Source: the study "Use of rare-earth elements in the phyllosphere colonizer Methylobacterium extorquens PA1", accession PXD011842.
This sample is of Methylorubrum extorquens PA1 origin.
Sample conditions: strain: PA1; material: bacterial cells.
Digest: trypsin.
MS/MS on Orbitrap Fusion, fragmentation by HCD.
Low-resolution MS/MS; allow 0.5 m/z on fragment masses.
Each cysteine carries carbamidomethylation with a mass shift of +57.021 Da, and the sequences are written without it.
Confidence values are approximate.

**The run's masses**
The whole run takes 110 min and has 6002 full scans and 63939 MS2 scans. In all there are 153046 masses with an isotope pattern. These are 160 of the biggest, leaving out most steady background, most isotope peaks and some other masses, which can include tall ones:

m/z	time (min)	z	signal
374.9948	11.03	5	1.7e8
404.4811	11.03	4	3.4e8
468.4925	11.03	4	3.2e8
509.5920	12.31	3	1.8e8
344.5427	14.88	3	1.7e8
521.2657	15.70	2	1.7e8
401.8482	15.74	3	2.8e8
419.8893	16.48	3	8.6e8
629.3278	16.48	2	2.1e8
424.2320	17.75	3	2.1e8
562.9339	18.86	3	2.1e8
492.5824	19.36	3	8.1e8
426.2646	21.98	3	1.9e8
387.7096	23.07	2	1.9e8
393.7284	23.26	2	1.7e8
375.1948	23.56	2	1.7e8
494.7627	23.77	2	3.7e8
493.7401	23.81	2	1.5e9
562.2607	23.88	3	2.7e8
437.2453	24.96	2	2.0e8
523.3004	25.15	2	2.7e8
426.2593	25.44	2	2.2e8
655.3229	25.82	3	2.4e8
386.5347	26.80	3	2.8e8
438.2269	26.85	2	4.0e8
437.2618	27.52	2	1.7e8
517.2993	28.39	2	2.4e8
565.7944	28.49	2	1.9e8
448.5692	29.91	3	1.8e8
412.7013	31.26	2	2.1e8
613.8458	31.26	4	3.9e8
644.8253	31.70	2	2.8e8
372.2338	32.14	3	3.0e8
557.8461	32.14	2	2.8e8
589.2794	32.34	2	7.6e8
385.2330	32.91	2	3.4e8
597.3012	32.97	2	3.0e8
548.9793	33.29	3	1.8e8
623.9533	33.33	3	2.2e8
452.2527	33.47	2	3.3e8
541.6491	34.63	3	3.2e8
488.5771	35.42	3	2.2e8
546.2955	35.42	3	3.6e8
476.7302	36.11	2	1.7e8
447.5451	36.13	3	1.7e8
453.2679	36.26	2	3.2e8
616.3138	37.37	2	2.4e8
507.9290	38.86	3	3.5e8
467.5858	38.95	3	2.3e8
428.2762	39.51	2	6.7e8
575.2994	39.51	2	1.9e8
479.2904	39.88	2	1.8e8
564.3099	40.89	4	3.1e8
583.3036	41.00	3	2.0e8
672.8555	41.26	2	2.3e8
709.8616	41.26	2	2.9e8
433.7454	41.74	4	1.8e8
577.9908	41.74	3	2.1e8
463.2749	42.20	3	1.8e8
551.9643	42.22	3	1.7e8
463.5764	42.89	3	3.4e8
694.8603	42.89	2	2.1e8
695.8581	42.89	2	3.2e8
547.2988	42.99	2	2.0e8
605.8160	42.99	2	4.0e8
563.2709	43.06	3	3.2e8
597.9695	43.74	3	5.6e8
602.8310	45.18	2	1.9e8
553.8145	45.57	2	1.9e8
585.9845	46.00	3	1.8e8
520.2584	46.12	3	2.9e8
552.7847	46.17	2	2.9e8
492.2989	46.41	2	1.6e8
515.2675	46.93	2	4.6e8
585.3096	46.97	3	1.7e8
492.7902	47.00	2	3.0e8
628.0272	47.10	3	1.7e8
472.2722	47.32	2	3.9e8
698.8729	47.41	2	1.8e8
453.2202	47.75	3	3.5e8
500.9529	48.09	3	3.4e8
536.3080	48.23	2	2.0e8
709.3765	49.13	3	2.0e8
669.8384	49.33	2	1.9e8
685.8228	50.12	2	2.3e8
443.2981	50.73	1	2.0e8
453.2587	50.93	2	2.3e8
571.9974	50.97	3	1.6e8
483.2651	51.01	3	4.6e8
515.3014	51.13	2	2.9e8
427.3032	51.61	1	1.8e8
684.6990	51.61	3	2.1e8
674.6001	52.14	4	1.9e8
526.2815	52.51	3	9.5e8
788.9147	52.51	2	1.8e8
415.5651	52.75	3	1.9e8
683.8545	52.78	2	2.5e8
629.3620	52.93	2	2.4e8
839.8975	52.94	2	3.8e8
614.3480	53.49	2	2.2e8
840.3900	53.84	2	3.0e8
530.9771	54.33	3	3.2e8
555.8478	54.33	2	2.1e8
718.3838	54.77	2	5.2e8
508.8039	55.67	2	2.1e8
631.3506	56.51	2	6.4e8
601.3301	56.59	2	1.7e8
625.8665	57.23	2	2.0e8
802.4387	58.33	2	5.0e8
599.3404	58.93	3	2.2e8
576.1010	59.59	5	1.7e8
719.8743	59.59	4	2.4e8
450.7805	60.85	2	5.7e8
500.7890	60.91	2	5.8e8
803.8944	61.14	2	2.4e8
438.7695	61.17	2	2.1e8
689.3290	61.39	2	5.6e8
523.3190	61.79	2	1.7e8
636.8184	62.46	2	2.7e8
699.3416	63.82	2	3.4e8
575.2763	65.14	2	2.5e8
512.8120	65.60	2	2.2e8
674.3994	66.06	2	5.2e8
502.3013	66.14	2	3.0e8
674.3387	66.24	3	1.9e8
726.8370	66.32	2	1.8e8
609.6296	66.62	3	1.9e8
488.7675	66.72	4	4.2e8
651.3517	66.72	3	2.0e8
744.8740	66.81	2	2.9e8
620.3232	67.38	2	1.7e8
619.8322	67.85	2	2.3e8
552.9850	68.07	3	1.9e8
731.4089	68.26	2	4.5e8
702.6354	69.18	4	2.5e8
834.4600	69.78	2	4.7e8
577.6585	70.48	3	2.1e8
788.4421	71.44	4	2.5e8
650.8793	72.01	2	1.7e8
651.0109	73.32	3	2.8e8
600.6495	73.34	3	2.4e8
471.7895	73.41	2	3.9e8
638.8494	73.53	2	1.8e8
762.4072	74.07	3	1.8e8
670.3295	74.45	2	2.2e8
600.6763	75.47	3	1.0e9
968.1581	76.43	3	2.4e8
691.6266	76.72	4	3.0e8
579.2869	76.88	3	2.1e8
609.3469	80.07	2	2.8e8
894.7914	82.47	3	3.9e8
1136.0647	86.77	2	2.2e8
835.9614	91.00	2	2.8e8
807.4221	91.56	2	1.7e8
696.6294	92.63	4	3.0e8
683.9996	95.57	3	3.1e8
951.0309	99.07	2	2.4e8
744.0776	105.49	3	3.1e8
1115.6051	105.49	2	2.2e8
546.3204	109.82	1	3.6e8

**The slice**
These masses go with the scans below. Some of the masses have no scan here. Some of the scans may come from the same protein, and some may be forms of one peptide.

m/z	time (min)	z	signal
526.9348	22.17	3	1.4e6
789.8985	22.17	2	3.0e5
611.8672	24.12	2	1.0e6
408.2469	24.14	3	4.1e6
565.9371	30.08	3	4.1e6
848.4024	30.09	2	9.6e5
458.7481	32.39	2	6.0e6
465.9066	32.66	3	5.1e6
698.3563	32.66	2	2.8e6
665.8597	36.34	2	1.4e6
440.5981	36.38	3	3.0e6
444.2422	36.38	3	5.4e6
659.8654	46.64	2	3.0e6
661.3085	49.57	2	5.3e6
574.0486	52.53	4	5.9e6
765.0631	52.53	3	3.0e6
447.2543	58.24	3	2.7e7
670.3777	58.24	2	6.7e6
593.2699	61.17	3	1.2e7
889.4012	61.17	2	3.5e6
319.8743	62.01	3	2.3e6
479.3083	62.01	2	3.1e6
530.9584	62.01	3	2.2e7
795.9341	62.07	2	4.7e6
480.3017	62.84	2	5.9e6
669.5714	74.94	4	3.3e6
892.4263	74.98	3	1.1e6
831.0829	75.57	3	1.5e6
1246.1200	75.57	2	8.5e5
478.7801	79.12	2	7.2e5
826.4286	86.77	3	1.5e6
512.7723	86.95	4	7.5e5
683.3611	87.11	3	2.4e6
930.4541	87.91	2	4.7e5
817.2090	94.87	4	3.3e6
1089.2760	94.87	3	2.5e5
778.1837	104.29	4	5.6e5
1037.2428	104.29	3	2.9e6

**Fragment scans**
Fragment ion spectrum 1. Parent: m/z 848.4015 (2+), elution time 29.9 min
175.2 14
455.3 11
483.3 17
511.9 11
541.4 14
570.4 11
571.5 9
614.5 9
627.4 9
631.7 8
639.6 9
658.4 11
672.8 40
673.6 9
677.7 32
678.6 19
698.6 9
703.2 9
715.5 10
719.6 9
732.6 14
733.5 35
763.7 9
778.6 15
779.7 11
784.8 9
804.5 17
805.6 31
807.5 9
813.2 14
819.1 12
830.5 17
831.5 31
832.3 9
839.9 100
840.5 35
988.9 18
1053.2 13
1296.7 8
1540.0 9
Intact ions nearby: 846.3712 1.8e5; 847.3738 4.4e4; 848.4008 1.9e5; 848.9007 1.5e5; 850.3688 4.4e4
Identified fragments: {"y1": 175.2, "y14++": 677.7, "b8": 570.4, "y7-NH3": 804.5, "p-H2O++": 839.9}
Ranking:
1) RGGAGGGGSSMFAQVNSR	90%
Protein: serine-type D-Ala-D-Ala carboxypeptidase (KEC54_16275, A0AAX3WBS2, Methylorubrum extorquens)

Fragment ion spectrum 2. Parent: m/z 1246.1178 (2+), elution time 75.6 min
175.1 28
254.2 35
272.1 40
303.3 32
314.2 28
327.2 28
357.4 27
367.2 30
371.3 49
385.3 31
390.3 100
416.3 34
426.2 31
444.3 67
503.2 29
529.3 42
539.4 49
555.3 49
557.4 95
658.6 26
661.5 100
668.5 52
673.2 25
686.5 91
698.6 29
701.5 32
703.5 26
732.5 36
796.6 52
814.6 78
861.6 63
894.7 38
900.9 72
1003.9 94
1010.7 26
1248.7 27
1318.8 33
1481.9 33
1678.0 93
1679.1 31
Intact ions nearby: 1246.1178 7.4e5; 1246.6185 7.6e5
Identified fragments: {"y1": 175.1, "y2": 303.3, "y3": 390.3, "y4": 503.2, "y6": 661.5, "y7": 732.5, "y8": 861.6, "y13": 1318.8, "y14": 1481.9, "y16": 1678.0, "b5": 444.3, "b6": 557.4, "b7": 686.5, "b8": 814.6, "b10": 1010.7, "b6-H2O": 539.4, "b7-H2O": 668.5, "b8-H2O": 796.6, "a7": 658.6, "y16 isotope": 1679.1}
Ranking:
1) GDSLALEQPVYAGETVEAGTLSQR	99%
Protein: serine-type D-Ala-D-Ala carboxypeptidase (KEC54_16275, A0AAX3WBS2, Methylorubrum extorquens)

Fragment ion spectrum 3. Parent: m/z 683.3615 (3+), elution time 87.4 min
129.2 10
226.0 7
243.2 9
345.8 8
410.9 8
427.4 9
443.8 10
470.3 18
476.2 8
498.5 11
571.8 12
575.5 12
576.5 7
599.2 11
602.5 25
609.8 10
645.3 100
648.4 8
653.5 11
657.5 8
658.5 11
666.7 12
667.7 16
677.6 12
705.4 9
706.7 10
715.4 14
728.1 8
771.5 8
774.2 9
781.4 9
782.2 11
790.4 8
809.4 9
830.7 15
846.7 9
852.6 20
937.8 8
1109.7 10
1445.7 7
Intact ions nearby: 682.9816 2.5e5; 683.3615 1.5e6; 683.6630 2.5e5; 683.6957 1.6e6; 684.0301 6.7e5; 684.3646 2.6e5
Identified fragments: {"y5": 602.5, "y6": 715.4, "y7": 852.6, "y8++": 470.3, "y10++": 575.5, "y17+++": 645.3, "b6": 771.5, "b10": 1109.7, "b11++": 599.2, "b12++": 667.7, "b17++": 937.8, "y9-H2O+++": 345.8, "b5 or b12-H2O++": 658.5, "p-H2O+++": 677.6}
Ranking:
1) DWREALAGPISHLVEQAR	99%
Protein: UspA domain-containing protein (TK0001_4715, A0A2N9AVN2, Methylorubrum extorquens)

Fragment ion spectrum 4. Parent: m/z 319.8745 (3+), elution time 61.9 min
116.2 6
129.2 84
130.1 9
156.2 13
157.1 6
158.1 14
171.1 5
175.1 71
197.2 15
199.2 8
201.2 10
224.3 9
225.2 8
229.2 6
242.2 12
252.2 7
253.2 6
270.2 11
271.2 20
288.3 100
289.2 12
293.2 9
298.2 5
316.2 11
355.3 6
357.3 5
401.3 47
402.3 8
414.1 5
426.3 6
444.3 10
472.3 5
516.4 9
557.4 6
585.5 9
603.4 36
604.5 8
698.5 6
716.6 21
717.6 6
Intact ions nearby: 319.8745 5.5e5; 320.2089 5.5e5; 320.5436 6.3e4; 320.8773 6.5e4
Identified fragments: {"y1": 175.1, "y2": 288.3, "y3": 401.3, "y3++": 201.2, "y4": 516.4, "y5": 603.4, "y6": 716.6, "b2": 242.2, "b3": 355.3, "b5": 557.4, "y1-NH3": 158.1, "y2-NH3": 271.2, "y5-H2O++": 293.2, "y6-H2O": 698.5, "b2-H2O": 224.3, "y2-H2O or b5-H2O++": 270.2, "y3 isotope": 402.3, "y5 isotope": 604.5, "y6 isotope": 717.6}
Ranking:
1) IKLSDLLR	99%
Protein: serine-type D-Ala-D-Ala carboxypeptidase (KEC54_16275, A0AAX3WBS2, Methylorubrum extorquens)

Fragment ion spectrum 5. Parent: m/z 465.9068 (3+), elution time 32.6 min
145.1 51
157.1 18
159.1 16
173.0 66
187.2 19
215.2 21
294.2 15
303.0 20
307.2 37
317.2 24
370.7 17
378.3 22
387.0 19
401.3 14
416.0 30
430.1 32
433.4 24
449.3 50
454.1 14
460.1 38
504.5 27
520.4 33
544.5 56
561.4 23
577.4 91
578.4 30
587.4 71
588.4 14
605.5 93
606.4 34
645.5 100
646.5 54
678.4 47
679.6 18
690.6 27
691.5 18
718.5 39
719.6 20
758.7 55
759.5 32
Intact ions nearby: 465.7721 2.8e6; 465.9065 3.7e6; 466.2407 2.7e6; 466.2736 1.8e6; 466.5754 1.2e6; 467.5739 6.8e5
Identified fragments: {"y2": 307.2, "y3": 378.3, "y4": 449.3, "y5": 520.4, "y6": 577.4, "y7": 678.4, "b3": 433.4, "b4": 504.5, "b5": 605.5, "b6": 718.5, "b5-H2O": 587.4, "p-H2O+++": 460.1, "y6 isotope": 578.4, "b5 isotope": 606.4, "y7 isotope": 679.6, "b6 isotope": 719.6}
Ranking:
1) RFEATLTGAAACK	99%
Protein: UspA domain-containing protein (TK0001_4715, A0A2N9AVN2, Methylorubrum extorquens)

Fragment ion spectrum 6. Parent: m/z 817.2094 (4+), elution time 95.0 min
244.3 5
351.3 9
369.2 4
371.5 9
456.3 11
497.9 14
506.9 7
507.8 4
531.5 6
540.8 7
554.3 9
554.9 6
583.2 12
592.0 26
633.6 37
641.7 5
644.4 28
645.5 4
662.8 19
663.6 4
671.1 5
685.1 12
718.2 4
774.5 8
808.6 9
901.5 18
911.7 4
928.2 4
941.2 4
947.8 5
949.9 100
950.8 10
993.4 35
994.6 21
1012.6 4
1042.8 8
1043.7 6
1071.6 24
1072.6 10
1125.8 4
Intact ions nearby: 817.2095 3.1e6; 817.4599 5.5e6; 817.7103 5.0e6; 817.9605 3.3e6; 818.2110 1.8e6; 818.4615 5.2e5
Identified fragments: {"y3": 369.2, "y13++": 718.2, "y14++": 774.5, "y17++": 901.5, "y18++": 949.9, "y18+++": 633.6, "y19++": 993.4, "y19+++": 662.8, "y20++": 1042.8, "y21++": 1071.6, "b6": 644.4, "b7++": 371.5, "b9": 911.7, "b9++": 456.3, "b10": 1012.6, "b10++": 506.9, "b11": 1125.8, "b12++": 592.0, "b13++": 641.7, "b14++": 685.1, "y3-H2O": 351.3, "b10-H2O++": 497.9, "b6 isotope": 645.5}
Ranking:
1) RGSDDIPLGTLGVSPGPVLMEAARPVLVVPPR	90%
Protein: UspA domain-containing protein (TK0001_4715, A0A2N9AVN2, Methylorubrum extorquens)

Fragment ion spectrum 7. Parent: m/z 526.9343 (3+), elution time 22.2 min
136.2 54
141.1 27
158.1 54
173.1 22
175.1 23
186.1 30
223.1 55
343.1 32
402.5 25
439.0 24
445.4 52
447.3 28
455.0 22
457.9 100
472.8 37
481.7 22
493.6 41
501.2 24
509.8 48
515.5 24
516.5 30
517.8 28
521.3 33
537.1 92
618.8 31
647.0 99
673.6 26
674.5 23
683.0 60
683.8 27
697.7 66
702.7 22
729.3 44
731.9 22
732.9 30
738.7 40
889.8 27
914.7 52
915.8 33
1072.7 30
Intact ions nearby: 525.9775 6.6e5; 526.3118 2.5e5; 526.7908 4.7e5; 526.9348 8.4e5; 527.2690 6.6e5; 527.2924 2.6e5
Identified fragments: {"y1": 175.1, "y8": 914.7, "y8++": 457.9, "y9++": 493.6, "y10": 1072.7, "y10++": 537.1, "y11++": 618.8, "y12++": 647.0, "y13++": 697.7, "y14++": 732.9, "b2": 186.1, "a2": 158.1, "y6 or b14++": 702.7, "p-H2O+++": 521.3, "Y immonium": 136.2, "y8 isotope": 915.8}
Ranking:
1) NATGYSAPDQKVTAR	99%
Protein: serine-type D-Ala-D-Ala carboxypeptidase (KEC54_16275, A0AAX3WBS2, Methylorubrum extorquens)

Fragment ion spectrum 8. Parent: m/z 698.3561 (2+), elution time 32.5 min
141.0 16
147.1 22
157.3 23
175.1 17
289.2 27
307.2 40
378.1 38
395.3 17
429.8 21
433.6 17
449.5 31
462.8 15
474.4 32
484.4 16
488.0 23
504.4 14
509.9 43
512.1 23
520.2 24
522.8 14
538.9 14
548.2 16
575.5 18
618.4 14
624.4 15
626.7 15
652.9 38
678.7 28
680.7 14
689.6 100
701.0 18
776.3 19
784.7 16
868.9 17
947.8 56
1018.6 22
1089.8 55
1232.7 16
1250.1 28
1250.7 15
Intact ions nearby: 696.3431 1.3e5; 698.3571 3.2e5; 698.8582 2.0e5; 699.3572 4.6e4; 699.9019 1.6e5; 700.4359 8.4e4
The same neutral mass as scan 5, in a different charge state and at about the same time. Shared peaks include that scan's b3, b4, y2, y3, y4 and y7.
Identified fragments: {"y1": 147.1, "y2": 307.2, "y3": 378.1, "y4": 449.5, "y7": 678.7, "b3": 433.6, "b4": 504.4, "b9": 947.8, "b9++": 474.4, "b10": 1018.6, "b10++": 509.9, "b11": 1089.8, "b12-NH3": 1232.7, "y2-H2O or y6++": 289.2, "p-H2O++": 689.6}
Ranking:
1) RFEATLTGAAACK	99%
Protein: UspA domain-containing protein (TK0001_4715, A0A2N9AVN2, Methylorubrum extorquens)

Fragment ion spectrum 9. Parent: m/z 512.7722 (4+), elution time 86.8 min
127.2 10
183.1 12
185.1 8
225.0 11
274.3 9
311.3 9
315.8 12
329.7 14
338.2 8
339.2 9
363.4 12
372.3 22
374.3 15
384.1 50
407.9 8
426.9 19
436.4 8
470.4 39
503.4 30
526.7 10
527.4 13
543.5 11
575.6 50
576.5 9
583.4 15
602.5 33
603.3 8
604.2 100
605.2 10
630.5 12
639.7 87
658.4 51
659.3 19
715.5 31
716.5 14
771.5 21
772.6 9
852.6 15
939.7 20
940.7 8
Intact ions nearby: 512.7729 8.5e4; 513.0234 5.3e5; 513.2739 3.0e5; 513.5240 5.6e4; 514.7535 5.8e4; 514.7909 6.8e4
Same neutral mass as scan 3, at another charge. Recurring here: that scan's b6, y5, y6, y7, y8++ and y10++.
Identified fragments: {"y3": 374.3, "y4": 503.4, "y5": 602.5, "y6": 715.5, "y7": 852.6, "y8": 939.7, "y8++": 470.4, "y10++": 575.6, "y10+++": 384.1, "y11++": 604.2, "y12++": 639.7, "y16+++": 583.4, "b5": 658.4, "b5++": 329.7, "b6": 771.5, "y7++ or y12+++": 426.9, "y12-H2O++ or a5": 630.5, "y5 isotope": 603.3, "b5 isotope": 659.3, "y6 isotope": 716.5, "b6 isotope": 772.6, "y8 isotope": 940.7}
Ranking:
1) DWREALAGPISHLVEQAR	99%
Protein: UspA domain-containing protein (TK0001_4715, A0A2N9AVN2, Methylorubrum extorquens)

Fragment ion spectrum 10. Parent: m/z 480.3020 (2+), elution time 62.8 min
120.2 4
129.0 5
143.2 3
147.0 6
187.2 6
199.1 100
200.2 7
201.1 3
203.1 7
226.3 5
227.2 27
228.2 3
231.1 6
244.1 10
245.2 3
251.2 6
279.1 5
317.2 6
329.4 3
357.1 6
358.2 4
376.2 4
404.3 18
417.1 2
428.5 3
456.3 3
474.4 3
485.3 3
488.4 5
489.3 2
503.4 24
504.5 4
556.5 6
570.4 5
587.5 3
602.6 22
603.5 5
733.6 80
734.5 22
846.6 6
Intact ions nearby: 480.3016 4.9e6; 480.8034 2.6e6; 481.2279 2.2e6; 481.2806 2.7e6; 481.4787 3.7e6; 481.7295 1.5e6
Identified fragments: {"y1": 147.0, "y3": 317.2, "y4": 404.3, "y5": 503.4, "y6": 602.6, "y7": 733.6, "y8": 846.6, "b2": 227.2, "b5": 556.5, "a2": 199.1, "y5 isotope": 504.5, "y6 isotope": 603.5, "y7 isotope": 734.5}
Ranking:
1) LIMVVSGLK	99%
Protein: serine-type D-Ala-D-Ala carboxypeptidase (KEC54_16275, A0AAX3WBS2, Methylorubrum extorquens)

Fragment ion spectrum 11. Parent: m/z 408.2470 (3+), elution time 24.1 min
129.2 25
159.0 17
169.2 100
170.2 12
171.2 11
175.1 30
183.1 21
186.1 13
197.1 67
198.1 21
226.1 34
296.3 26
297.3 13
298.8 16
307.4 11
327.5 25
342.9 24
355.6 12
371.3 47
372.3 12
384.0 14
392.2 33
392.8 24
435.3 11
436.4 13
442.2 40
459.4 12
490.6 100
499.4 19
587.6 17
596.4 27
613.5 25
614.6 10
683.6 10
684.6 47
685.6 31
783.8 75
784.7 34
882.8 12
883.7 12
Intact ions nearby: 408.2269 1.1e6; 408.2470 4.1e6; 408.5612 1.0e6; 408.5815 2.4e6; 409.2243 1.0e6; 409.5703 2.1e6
Identified fragments: {"y1": 175.1, "y3": 371.3, "y3++": 186.1, "y4": 499.4, "y5": 613.5, "y5++": 307.4, "y6": 684.6, "y6++": 342.9, "y7": 783.8, "y7++": 392.2, "y8": 882.8, "y8++": 442.2, "y9++": 490.6, "y9+++": 327.5, "y5-NH3": 596.4, "y3 isotope": 372.3, "y5 isotope": 614.6, "y7 isotope": 784.7}
Ranking:
1) GSVPVVANKPVR	99%
Protein: serine-type D-Ala-D-Ala carboxypeptidase (KEC54_16275, A0AAX3WBS2, Methylorubrum extorquens)

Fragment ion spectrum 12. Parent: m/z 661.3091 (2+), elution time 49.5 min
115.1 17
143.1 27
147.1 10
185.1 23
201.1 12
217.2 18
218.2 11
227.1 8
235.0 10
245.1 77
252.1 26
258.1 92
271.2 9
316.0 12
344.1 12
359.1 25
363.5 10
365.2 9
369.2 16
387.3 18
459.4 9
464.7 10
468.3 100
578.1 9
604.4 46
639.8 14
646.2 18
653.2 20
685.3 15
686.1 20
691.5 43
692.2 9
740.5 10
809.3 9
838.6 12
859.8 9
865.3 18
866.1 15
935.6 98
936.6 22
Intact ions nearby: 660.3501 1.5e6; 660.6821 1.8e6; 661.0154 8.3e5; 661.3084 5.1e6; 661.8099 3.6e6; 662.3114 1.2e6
Identified fragments: {"y1": 147.1, "y6": 604.4, "y7": 691.5, "y8": 838.6, "y9": 935.6, "y9++": 468.3, "b2": 143.1, "b3": 258.1, "b4": 387.3, "b4-H2O": 369.2, "a2": 115.1, "y9 isotope": 936.6}
Ranking:
1) AADEPFSPASMAK	99%
Protein: serine-type D-Ala-D-Ala carboxypeptidase (KEC54_16275, A0AAX3WBS2, Methylorubrum extorquens)

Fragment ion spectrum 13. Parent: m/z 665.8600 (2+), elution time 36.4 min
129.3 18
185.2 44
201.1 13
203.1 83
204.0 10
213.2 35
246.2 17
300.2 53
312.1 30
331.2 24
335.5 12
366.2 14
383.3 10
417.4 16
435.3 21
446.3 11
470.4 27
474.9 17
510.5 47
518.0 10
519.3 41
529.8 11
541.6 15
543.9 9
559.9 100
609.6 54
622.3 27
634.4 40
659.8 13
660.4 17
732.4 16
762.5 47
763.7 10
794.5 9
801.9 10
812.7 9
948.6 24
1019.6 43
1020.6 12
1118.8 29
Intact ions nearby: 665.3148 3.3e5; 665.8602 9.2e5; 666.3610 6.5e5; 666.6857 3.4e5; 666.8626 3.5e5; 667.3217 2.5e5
Identified fragments: {"y2": 246.2, "y5": 519.3, "y6": 634.4, "y7": 762.5, "y8": 948.6, "y8++": 474.9, "y9": 1019.6, "y9++": 510.5, "y10": 1118.8, "y10++": 559.9, "y11++": 609.6, "b2": 213.2, "b3": 312.1, "b4": 383.3, "b7-H2O": 794.5, "a2": 185.2, "y9 isotope": 1020.6}
Ranking:
1) IVVAWKDGSEAR	99%
Protein: UspA domain-containing protein (TK0001_4715, A0A2N9AVN2, Methylorubrum extorquens)

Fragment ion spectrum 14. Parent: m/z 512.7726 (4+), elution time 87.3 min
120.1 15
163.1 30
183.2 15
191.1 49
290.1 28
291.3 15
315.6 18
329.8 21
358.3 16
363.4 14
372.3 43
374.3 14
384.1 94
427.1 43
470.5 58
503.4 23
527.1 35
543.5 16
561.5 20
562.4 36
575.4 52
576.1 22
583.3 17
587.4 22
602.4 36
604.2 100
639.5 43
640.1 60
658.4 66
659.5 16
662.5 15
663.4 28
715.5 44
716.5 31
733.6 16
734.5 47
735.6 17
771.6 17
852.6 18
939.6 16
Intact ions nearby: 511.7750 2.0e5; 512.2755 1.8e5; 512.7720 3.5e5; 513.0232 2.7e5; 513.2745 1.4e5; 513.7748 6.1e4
Same neutral mass as scan 3, at another charge and at about the same time. Shared peaks include that scan's y5, y6, y7, y8++ and y10++.
Identified fragments: {"y3": 374.3, "y4": 503.4, "y5": 602.4, "y6": 715.5, "y6++": 358.3, "y7": 852.6, "y8": 939.6, "y8++": 470.5, "y9++": 527.1, "y10++": 575.4, "y10+++": 384.1, "y11++": 604.2, "y12++": 639.5, "y16+++": 583.3, "b4": 587.4, "b5": 658.4, "b5++": 329.8, "y7++ or y12+++": 427.1, "b5 isotope": 659.5}
Ranking:
1) DWREALAGPISHLVEQAR	99%
Protein: UspA domain-containing protein (TK0001_4715, A0A2N9AVN2, Methylorubrum extorquens)

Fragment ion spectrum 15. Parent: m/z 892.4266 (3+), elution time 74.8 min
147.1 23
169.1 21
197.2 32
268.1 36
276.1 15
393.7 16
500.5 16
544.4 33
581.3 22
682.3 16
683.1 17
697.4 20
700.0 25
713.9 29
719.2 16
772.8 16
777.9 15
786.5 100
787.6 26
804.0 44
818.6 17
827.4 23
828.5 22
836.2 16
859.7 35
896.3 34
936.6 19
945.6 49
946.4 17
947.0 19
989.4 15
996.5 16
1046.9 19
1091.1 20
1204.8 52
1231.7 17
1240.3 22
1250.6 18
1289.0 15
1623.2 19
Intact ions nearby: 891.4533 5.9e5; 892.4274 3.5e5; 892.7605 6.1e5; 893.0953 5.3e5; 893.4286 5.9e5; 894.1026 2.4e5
Identified fragments: {"y1": 147.1, "y2": 276.1, "y6": 786.5, "y6++": 393.7, "y9++": 544.4, "y10": 1250.6, "y11++": 682.3, "y20++": 1204.8, "y21++": 1240.3, "y21+++": 827.4, "y22++": 1289.0, "y22+++": 859.7, "b2": 197.2, "b3": 268.1, "b13++": 713.9, "b17++": 945.6, "b9-NH3": 996.5, "b17-H2O++": 936.6, "a2": 169.1, "y6 isotope": 787.6}
Ranking:
1) VPAPDYVRDIGEIYDADPHFEEK	90%
Protein: UspA domain-containing protein (TK0001_4715, A0A2N9AVN2, Methylorubrum extorquens)

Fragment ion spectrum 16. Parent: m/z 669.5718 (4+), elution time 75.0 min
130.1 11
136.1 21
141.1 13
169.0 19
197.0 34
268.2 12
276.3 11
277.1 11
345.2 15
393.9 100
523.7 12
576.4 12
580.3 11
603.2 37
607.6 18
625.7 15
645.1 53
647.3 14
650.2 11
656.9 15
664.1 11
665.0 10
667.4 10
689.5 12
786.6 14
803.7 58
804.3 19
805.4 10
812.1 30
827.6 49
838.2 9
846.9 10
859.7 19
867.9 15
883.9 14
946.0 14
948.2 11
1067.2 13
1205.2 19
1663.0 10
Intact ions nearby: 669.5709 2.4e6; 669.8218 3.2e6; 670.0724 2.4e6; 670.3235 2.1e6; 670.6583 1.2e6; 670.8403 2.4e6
The same neutral mass as scan 15, at another charge and at about the same time. The peaks in common include scan 15's b2, b3, y2, y6++ and y22+++.
Identified fragments: {"y2": 276.3, "y4++": 277.1, "y5": 689.5, "y5++": 345.2, "y6++": 393.9, "y14": 1663.0, "y20+++": 803.7, "y22+++": 859.7, "b2": 197.0, "b3": 268.2, "b12++": 656.9, "y1-NH3": 130.1, "Y immonium": 136.1}
Ranking:
1) VPAPDYVRDIGEIYDADPHFEEK	90%
Protein: UspA domain-containing protein (TK0001_4715, A0A2N9AVN2, Methylorubrum extorquens)

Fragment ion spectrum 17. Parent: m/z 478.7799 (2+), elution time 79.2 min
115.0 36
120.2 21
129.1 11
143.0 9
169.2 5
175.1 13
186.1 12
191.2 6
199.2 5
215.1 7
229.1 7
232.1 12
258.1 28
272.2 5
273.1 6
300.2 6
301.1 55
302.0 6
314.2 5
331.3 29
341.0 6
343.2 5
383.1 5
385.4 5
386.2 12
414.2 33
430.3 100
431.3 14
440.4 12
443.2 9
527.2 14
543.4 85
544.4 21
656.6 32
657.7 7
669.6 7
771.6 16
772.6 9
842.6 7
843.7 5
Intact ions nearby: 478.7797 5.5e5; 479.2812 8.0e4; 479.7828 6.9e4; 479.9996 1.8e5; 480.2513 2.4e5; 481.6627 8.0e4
Identified fragments: {"y1": 175.1, "y2": 232.1, "y3": 331.3, "y4": 430.3, "y5": 543.4, "y5++": 272.2, "y6": 656.6, "y7": 771.6, "y8": 842.6, "b1": 115.0, "b2": 186.1, "b3": 301.1, "b4": 414.2, "b5": 527.2, "y2-NH3": 215.1, "y3-NH3": 314.2, "a3": 273.1, "y7++ or a4": 386.2, "y4 isotope": 431.3, "y5 isotope": 544.4, "y6 isotope": 657.7, "y7 isotope": 772.6}
Ranking:
1) [Carbamyl]-AADLLVVGR	90%
Protein: UspA domain-containing protein (TK0001_4715, A0A2N9AVN2, Methylorubrum extorquens)

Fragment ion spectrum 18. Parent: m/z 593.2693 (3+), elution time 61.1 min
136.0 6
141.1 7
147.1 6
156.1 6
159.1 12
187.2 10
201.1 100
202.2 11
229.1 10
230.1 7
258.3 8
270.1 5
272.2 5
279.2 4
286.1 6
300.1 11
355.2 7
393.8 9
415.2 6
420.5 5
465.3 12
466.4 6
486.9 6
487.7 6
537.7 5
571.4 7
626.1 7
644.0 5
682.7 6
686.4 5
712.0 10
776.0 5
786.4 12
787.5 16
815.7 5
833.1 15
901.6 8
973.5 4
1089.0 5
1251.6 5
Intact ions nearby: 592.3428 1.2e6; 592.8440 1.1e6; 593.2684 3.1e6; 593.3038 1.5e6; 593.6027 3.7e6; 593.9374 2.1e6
Against scan 15, this peptide measures about 897.47 Da lighter. The peaks in common include that scan's y1, y6 and y6++.
Identified fragments: {"y1": 147.1, "y6": 786.4, "y6++": 393.8, "y7": 901.6, "y8++": 486.9, "b2": 229.1, "b3": 286.1, "b4": 415.2, "b9-H2O++": 487.7, "a2": 201.1, "a3 or y2-H2O": 258.3, "Y immonium": 136.0}
Ranking:
1) DIGEIYDADPHFEEK	99%
Protein: UspA domain-containing protein (TK0001_4715, A0A2N9AVN2, Methylorubrum extorquens)

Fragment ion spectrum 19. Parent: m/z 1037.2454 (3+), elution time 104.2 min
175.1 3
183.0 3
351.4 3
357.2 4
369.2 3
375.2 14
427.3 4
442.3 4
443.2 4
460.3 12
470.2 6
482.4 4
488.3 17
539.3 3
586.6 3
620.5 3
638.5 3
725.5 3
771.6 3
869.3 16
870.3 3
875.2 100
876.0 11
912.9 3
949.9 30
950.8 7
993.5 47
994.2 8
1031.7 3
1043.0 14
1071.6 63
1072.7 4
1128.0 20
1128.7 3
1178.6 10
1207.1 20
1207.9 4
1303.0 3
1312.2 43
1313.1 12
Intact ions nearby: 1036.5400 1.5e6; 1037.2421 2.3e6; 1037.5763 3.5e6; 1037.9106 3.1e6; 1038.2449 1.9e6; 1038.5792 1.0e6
Relative to scan 6, this peptide measures about 156.09 Da lighter. The peaks in common include that scan's y3, y18++, y19++, y20++ and y21++. Shifted by that mass: scan 6's b6 to 488.3 (b5 here).
Identified fragments: {"y1": 175.1, "y3": 369.2, "y18++": 949.9, "y19++": 993.5, "y20++": 1043.0, "y21++": 1071.6, "y22++": 1128.0, "y23++": 1178.6, "y26++": 1312.2, "y26+++": 875.2, "b4": 375.2, "b5": 488.3, "y26-H2O++": 1303.0, "b4-H2O": 357.2, "b5-H2O": 470.2, "a5": 460.3, "y26-H2O+++ or y26-NH3+++": 869.3}
Ranking:
1) GSDDIPLGTLGVSPGPVLMEAARPVLVVPPR	90%
Protein: UspA domain-containing protein (TK0001_4715, A0A2N9AVN2, Methylorubrum extorquens)

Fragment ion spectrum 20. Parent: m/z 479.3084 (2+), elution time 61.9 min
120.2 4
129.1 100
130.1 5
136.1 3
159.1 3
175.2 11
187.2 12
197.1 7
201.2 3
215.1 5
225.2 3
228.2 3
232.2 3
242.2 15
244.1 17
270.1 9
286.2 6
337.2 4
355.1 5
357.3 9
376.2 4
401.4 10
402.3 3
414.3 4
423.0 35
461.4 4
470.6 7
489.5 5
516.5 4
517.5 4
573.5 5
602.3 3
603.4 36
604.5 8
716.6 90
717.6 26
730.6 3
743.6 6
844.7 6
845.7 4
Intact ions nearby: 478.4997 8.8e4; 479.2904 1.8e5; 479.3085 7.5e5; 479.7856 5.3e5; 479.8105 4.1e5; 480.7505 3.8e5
The same neutral mass as scan 4, at another charge and at about the same time. The peaks in common include that scan's b2, y1, y3, y4, y5 and y6.
Identified fragments: {"y1": 175.2, "y3": 401.4, "y4": 516.5, "y5": 603.4, "y6": 716.6, "y7": 844.7, "y7++": 423.0, "b2": 242.2, "y2-H2O": 270.1, "b2-NH3": 225.2, "b3-H2O": 337.2, "y3 isotope": 402.3, "y5 isotope": 604.5, "y6 isotope": 717.6, "y7 isotope": 845.7}
Ranking:
1) IKLSDLLR	99%
Protein: serine-type D-Ala-D-Ala carboxypeptidase (KEC54_16275, A0AAX3WBS2, Methylorubrum extorquens)

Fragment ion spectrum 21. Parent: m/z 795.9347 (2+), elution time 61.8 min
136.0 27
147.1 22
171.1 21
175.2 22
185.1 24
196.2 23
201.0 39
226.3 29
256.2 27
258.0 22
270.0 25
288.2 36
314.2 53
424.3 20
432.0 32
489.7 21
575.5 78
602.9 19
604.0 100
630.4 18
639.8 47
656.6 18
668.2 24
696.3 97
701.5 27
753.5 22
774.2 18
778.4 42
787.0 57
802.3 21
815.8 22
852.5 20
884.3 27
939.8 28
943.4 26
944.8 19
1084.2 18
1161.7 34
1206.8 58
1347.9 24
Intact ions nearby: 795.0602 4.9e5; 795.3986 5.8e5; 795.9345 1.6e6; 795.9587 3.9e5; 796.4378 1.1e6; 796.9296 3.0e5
Relative to scan 9, the neutral mass is about 457.20 Da lighter. Recurring here: scan 9's y7, y10++, y11++ and y12++. Shifted by that mass: scan 9's b5 to 201.0 (b2 here), b6 to 314.2 (b3 here).
Identified fragments: {"y1": 175.2, "y7": 852.5, "y10++": 575.5, "y11": 1206.8, "y11++": 604.0, "y12++": 639.8, "y13++": 696.3, "b2": 201.0, "b3": 314.2, "y12-H2O++": 630.4, "b5-H2O": 424.3, "p-H2O++": 787.0}
Ranking:
1) EALAGPISHLVEQAR	99%
Protein: UspA domain-containing protein (TK0001_4715, A0A2N9AVN2, Methylorubrum extorquens)

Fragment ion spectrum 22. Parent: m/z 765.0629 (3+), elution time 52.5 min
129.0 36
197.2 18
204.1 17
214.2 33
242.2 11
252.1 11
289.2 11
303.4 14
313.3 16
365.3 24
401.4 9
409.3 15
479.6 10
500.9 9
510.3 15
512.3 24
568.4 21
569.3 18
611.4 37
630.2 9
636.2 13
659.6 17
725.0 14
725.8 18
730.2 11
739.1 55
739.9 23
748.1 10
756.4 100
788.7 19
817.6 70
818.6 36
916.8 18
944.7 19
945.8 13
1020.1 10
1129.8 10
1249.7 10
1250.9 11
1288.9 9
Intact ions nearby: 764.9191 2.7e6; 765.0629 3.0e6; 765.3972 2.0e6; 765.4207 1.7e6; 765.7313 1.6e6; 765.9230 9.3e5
Identified fragments: {"y7": 817.6, "y7++": 409.3, "y15++": 788.7, "b5++": 303.4, "b10++": 510.3, "b12": 1249.7, "b14++": 739.1, "b10-H2O++": 500.9, "a1": 129.0, "y7 isotope": 818.6}
Ranking:
1) RFEATLTGAAACKVPAPDYVR	90%
Protein: UspA domain-containing protein (TK0001_4715, A0A2N9AVN2, Methylorubrum extorquens)

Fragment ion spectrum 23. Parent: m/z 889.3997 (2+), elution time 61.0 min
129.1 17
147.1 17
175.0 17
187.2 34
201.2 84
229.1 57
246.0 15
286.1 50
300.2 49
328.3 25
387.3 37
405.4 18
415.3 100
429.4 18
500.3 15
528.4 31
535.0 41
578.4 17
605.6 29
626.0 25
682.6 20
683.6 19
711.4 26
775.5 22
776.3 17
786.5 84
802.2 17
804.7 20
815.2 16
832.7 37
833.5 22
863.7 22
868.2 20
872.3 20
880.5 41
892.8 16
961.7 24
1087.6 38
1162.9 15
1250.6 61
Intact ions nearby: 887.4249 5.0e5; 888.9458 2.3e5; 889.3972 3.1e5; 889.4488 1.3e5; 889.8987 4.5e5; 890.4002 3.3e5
Same neutral mass as scan 18, at another charge and at about the same time. The peaks in common include scan 18's b2, b3, b4, y1 and y6.
Identified fragments: {"y1": 147.1, "y3": 405.4, "y6": 786.5, "y9": 1087.6, "y10": 1250.6, "y10++": 626.0, "y11++": 682.6, "y13++": 775.5, "b2": 229.1, "b3": 286.1, "b4": 415.3, "b5": 528.4, "y1-H2O": 129.1, "a2": 201.2, "a5": 500.3, "a4 or y3-H2O": 387.3, "p-H2O++": 880.5}
Ranking:
1) DIGEIYDADPHFEEK	99%
Protein: UspA domain-containing protein (TK0001_4715, A0A2N9AVN2, Methylorubrum extorquens)

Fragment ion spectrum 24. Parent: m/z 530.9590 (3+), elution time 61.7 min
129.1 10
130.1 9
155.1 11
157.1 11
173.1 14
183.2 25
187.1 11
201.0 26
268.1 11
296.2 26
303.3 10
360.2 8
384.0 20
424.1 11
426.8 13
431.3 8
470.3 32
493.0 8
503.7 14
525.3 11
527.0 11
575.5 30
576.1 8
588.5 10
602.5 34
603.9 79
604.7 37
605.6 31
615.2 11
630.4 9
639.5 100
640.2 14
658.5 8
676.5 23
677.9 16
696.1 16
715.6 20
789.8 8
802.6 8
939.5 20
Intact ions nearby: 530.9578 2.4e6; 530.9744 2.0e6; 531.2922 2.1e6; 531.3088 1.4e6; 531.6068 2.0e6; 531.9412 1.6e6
The same neutral mass as scan 21, in a different charge state and at about the same time. Recurring here: scan 21's y10++, y11++, y12++ and y13++.
Identified fragments: {"y5": 602.5, "y6": 715.6, "y8": 939.5, "y8++": 470.3, "y9++": 527.0, "y10++": 575.5, "y11++": 603.9, "y12++": 639.5, "y13++": 696.1, "y1-H2O": 157.1, "b2-H2O": 183.2, "a2": 173.1, "y7++ or y12+++": 426.8, "p-H2O+++": 525.3}
Ranking:
1) EALAGPISHLVEQAR	99%
Protein: UspA domain-containing protein (TK0001_4715, A0A2N9AVN2, Methylorubrum extorquens)

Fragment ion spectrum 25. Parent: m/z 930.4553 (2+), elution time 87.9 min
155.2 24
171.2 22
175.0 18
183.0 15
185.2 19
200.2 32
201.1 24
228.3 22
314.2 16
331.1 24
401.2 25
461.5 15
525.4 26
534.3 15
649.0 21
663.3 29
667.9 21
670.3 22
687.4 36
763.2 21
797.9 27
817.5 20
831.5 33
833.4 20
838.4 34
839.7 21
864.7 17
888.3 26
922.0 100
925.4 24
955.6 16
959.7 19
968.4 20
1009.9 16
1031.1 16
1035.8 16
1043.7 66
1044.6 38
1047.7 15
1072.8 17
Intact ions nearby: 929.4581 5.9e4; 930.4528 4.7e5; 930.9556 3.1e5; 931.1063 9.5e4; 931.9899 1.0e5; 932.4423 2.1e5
Identified fragments: {"y1": 175.0, "y4": 534.3, "y5": 663.3, "y7": 833.4, "y9": 1043.7, "b2": 200.2, "b3": 331.1, "b8": 817.5, "b2-NH3": 183.0, "b3-NH3": 314.2, "b4-NH3": 401.2, "b7-NH3": 687.4, "y9 isotope": 1044.6}
Ranking:
1) QAMSGNDLPLAVELMDR	90%
Protein: Tetratricopeptide repeat protein (KEC54_15415, A0AAX3W939, Methylorubrum extorquens)

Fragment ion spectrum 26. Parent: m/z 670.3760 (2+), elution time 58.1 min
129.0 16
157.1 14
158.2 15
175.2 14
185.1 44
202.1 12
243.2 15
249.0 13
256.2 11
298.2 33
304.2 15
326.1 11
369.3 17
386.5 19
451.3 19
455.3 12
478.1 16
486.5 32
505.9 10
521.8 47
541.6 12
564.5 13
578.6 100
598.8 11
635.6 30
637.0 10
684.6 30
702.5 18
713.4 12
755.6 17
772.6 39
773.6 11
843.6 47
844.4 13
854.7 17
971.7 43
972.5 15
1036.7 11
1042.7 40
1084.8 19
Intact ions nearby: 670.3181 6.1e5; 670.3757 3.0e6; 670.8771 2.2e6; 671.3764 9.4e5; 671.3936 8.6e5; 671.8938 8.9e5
Identified fragments: {"y1": 175.2, "y2": 304.2, "y3": 451.3, "y4": 564.5, "y5": 635.6, "y6": 772.6, "y7": 843.6, "y8": 971.7, "y8++": 486.5, "y9": 1042.7, "y9++": 521.8, "y10++": 578.6, "b2": 185.1, "b3": 298.2, "b4": 369.3, "b10": 1036.7, "y1-NH3": 158.2, "a2 or y1-H2O": 157.1, "y6 isotope": 773.6, "y7 isotope": 844.4}
Ranking:
1) ALLAQAHALFER	99%
Protein: UspA domain-containing protein (TK0001_4715, A0A2N9AVN2, Methylorubrum extorquens)

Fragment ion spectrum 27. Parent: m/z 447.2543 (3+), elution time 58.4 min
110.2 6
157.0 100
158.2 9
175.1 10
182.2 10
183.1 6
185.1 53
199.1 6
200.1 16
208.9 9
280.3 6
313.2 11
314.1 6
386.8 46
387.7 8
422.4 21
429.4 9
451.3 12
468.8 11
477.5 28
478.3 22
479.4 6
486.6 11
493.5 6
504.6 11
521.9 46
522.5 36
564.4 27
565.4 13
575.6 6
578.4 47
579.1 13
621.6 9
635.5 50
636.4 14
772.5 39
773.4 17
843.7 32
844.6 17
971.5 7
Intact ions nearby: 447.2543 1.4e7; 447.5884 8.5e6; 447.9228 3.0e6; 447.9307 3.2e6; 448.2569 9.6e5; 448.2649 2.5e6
The same neutral mass as scan 26, in a different charge state and at about the same time. Recurring here: scan 26's y4, y5, y6, y7, y8, y8++, y9++ and y10++.
Identified fragments: {"y1": 175.1, "y3": 451.3, "y4": 564.4, "y5": 635.5, "y6": 772.5, "y6++": 386.8, "y7": 843.7, "y7++": 422.4, "y8": 971.5, "y8++": 486.6, "y9++": 521.9, "y10++": 578.4, "b2": 185.1, "y8-H2O++": 477.5, "b3-H2O": 280.3, "H immonium": 110.2, "y4 isotope": 565.4, "y5 isotope": 636.4, "y6 isotope": 773.4, "y7 isotope": 844.6}
Ranking:
1) ALLAQAHALFER	99%
Protein: UspA domain-containing protein (TK0001_4715, A0A2N9AVN2, Methylorubrum extorquens)

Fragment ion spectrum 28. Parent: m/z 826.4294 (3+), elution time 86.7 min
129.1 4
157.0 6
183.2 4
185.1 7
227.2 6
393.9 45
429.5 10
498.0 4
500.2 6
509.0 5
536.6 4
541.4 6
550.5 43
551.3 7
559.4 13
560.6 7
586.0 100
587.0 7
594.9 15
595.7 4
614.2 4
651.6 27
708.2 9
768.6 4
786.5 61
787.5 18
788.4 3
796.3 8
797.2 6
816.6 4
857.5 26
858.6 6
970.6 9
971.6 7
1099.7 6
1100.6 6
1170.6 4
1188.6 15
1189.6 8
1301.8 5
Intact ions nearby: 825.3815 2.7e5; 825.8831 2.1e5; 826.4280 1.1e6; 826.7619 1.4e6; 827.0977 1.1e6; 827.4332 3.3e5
Identified fragments: none
Ranking: not identified

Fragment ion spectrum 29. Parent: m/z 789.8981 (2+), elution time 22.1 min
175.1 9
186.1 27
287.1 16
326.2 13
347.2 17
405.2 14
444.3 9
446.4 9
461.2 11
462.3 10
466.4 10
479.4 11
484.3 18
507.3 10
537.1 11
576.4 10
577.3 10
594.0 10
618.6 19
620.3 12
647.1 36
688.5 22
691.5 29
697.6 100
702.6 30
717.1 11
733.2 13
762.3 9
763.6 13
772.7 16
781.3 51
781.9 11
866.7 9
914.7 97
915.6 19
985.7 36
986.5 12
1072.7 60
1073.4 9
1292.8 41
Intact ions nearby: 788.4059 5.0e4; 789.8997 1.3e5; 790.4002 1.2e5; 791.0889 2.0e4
Same neutral mass as scan 7, in a different charge state and at about the same time. Recurring here: that scan's y1, y8, y10, y10++, y11++, y12++, y13++ and y14++.
Identified fragments: {"y1": 175.1, "y3": 347.2, "y4": 446.4, "y6": 702.6, "y8": 914.7, "y9": 985.7, "y10": 1072.7, "y10++": 537.1, "y11++": 618.6, "y12": 1292.8, "y12++": 647.1, "y13++": 697.6, "y14++": 733.2, "b2": 186.1, "b3": 287.1, "b5": 507.3, "b8": 762.3, "y13-H2O++": 688.5, "b4-H2O": 326.2, "b6-H2O": 576.4, "b6-NH3": 577.3, "a5": 479.4, "p-H2O++": 781.3, "y8 isotope": 915.6}
Ranking:
1) NATGYSAPDQKVTAR	99%
Protein: serine-type D-Ala-D-Ala carboxypeptidase (KEC54_16275, A0AAX3WBS2, Methylorubrum extorquens)

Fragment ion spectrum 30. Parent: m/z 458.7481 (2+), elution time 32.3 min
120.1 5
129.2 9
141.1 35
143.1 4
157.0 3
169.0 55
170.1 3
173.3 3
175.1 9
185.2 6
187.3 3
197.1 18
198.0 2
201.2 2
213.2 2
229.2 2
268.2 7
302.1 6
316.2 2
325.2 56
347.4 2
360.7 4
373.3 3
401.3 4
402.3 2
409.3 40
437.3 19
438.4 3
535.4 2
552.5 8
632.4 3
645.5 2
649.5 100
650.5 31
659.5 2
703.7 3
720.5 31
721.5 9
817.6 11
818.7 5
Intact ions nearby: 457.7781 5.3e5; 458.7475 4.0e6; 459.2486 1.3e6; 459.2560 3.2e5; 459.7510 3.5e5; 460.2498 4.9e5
Relative to scan 15, this peptide measures about 1758.78 Da lighter. The peaks in common include scan 15's b2 and b3. Shifted by that mass, divided by the ion's charge: that scan's y20++ to 325.2 (y5++ here), y22++ to 409.3 (y7++ here).
Identified fragments: {"y1": 175.1, "y3": 437.3, "y4": 552.5, "y5": 649.5, "y5++": 325.2, "y6": 720.5, "y7": 817.6, "y7++": 409.3, "b2": 197.1, "b3": 268.2, "y4-NH3": 535.4, "y5-NH3": 632.4, "b4-H2O": 347.4, "a2": 169.0, "y3 isotope": 438.4, "y5 isotope": 650.5, "y6 isotope": 721.5, "y7 isotope": 818.7}
Ranking:
1) VPAPDYVR	99%
Protein: UspA domain-containing protein (TK0001_4715, A0A2N9AVN2, Methylorubrum extorquens)

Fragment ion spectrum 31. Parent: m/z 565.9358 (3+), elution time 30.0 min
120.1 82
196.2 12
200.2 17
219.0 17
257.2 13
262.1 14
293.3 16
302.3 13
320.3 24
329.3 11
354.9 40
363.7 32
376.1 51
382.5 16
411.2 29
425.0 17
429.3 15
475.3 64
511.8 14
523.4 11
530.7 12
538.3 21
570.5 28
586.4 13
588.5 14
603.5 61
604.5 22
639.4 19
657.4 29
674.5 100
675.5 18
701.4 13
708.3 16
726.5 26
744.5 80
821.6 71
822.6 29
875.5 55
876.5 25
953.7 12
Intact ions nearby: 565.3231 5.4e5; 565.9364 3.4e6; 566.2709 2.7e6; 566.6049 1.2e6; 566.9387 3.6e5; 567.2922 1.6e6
Identified fragments: {"y3": 376.1, "y4": 475.3, "y5": 603.5, "y5++": 302.3, "y6": 674.5, "y7": 821.6, "b5++": 200.2, "b7++": 257.2, "b8": 570.5, "b9": 657.4, "b9++": 329.3, "b10": 744.5, "b11": 875.5, "y5-NH3": 586.4, "b9-H2O": 639.4, "b9-H2O++": 320.3, "b10-H2O": 726.5, "F immonium": 120.1, "y5 isotope": 604.5, "y6 isotope": 675.5, "y7 isotope": 822.6, "b11 isotope": 876.5}
Ranking:
1) RGGAGGGGSSMFAQVNSR	99%
Protein: serine-type D-Ala-D-Ala carboxypeptidase (KEC54_16275, A0AAX3WBS2, Methylorubrum extorquens)

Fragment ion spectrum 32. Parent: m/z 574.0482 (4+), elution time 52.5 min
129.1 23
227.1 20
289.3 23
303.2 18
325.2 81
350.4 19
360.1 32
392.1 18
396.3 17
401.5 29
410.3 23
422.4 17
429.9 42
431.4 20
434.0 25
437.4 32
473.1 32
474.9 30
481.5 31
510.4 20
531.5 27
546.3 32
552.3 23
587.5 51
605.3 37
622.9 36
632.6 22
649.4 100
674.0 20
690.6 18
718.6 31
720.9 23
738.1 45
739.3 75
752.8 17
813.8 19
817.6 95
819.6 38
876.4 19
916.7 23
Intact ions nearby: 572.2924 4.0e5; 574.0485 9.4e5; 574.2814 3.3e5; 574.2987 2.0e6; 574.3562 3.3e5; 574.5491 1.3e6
Same neutral mass as scan 22, at another charge and at about the same time. Recurring here: that scan's b5++, b14++ and y7.
Identified fragments: {"y3": 437.4, "y4": 552.3, "y5": 649.4, "y7": 817.6, "y8": 916.7, "y12++": 674.0, "y14++": 738.1, "b5": 605.3, "b5++": 303.2, "b6": 718.6, "b6++": 360.1, "b7": 819.6, "b7++": 410.3, "b8": 876.4, "b14++": 739.3, "b5-H2O": 587.5}
Ranking:
1) RFEATLTGAAACKVPAPDYVR	99%
Protein: UspA domain-containing protein (TK0001_4715, A0A2N9AVN2, Methylorubrum extorquens)

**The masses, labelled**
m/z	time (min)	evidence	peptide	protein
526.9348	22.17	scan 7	NATGYSAPDQKVTAR	serine-type D-Ala-D-Ala carboxypeptidase (A0AAX3WBS2)
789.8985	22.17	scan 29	NATGYSAPDQKVTAR	serine-type D-Ala-D-Ala carboxypeptidase (A0AAX3WBS2)
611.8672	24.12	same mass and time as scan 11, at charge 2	GSVPVVANKPVR	serine-type D-Ala-D-Ala carboxypeptidase (A0AAX3WBS2)
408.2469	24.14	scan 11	GSVPVVANKPVR	serine-type D-Ala-D-Ala carboxypeptidase (A0AAX3WBS2)
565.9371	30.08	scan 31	RGGAGGGGSSMFAQVNSR	serine-type D-Ala-D-Ala carboxypeptidase (A0AAX3WBS2)
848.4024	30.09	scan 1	RGGAGGGGSSMFAQVNSR	serine-type D-Ala-D-Ala carboxypeptidase (A0AAX3WBS2)
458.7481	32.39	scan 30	VPAPDYVR	UspA domain-containing protein (A0A2N9AVN2)
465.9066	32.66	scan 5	RFEATLTGAAACK	UspA domain-containing protein (A0A2N9AVN2)
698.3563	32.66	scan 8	RFEATLTGAAACK	UspA domain-containing protein (A0A2N9AVN2)
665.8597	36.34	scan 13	IVVAWKDGSEAR	UspA domain-containing protein (A0A2N9AVN2)
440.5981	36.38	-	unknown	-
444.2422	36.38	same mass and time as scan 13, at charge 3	IVVAWKDGSEAR	UspA domain-containing protein (A0A2N9AVN2)
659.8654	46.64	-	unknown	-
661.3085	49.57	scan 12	AADEPFSPASMAK	serine-type D-Ala-D-Ala carboxypeptidase (A0AAX3WBS2)
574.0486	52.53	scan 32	RFEATLTGAAACKVPAPDYVR	UspA domain-containing protein (A0A2N9AVN2)
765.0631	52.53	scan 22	RFEATLTGAAACKVPAPDYVR	UspA domain-containing protein (A0A2N9AVN2)
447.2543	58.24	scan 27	ALLAQAHALFER	UspA domain-containing protein (A0A2N9AVN2)
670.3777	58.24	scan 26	ALLAQAHALFER	UspA domain-containing protein (A0A2N9AVN2)
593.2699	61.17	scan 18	DIGEIYDADPHFEEK	UspA domain-containing protein (A0A2N9AVN2)
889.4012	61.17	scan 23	DIGEIYDADPHFEEK	UspA domain-containing protein (A0A2N9AVN2)
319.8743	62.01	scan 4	IKLSDLLR	serine-type D-Ala-D-Ala carboxypeptidase (A0AAX3WBS2)
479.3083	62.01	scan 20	IKLSDLLR	serine-type D-Ala-D-Ala carboxypeptidase (A0AAX3WBS2)
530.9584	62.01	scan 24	EALAGPISHLVEQAR	UspA domain-containing protein (A0A2N9AVN2)
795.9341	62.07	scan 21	EALAGPISHLVEQAR	UspA domain-containing protein (A0A2N9AVN2)
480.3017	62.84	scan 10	LIMVVSGLK	serine-type D-Ala-D-Ala carboxypeptidase (A0AAX3WBS2)
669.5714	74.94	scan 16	VPAPDYVRDIGEIYDADPHFEEK	UspA domain-containing protein (A0A2N9AVN2)
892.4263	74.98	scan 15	VPAPDYVRDIGEIYDADPHFEEK	UspA domain-containing protein (A0A2N9AVN2)
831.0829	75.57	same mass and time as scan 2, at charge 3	GDSLALEQPVYAGETVEAGTLSQR	serine-type D-Ala-D-Ala carboxypeptidase (A0AAX3WBS2)
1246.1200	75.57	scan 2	GDSLALEQPVYAGETVEAGTLSQR	serine-type D-Ala-D-Ala carboxypeptidase (A0AAX3WBS2)
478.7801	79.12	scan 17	[Carbamyl]-AADLLVVGR	UspA domain-containing protein (A0A2N9AVN2)
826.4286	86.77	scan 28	unknown	-
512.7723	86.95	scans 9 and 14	DWREALAGPISHLVEQAR	UspA domain-containing protein (A0A2N9AVN2)
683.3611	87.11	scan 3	DWREALAGPISHLVEQAR	UspA domain-containing protein (A0A2N9AVN2)
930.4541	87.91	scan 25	QAMSGNDLPLAVELMDR	Tetratricopeptide repeat protein (A0AAX3W939)
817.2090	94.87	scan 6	RGSDDIPLGTLGVSPGPVLMEAARPVLVVPPR	UspA domain-containing protein (A0A2N9AVN2)
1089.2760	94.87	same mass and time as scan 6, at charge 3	RGSDDIPLGTLGVSPGPVLMEAARPVLVVPPR	UspA domain-containing protein (A0A2N9AVN2)
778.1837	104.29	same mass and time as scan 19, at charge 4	GSDDIPLGTLGVSPGPVLMEAARPVLVVPPR	UspA domain-containing protein (A0A2N9AVN2)
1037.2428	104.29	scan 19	GSDDIPLGTLGVSPGPVLMEAARPVLVVPPR	UspA domain-containing protein (A0A2N9AVN2)

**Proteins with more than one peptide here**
- Scans 1, 2, 4, 7, 10, 11, 12, 20, 29 and 31: 7 peptides of serine-type D-Ala-D-Ala carboxypeptidase (KEC54_16275, A0AAX3WBS2, Methylorubrum extorquens). These scans cover residues 57-69, 100-125, 170-184, 255-263, 306-317 and 356-379 of its 418 residues.
- Scans 3, 5, 6, 8, 9, 13, 14, 15, 16, 17, 18, 19, 21, 22, 23, 24, 26, 27, 30 and 32: 12 peptides of UspA domain-containing protein (TK0001_4715, A0A2N9AVN2, Methylorubrum extorquens). These scans cover residues 29-64, 67-78, 87-145 and 154-165 of its 270 residues.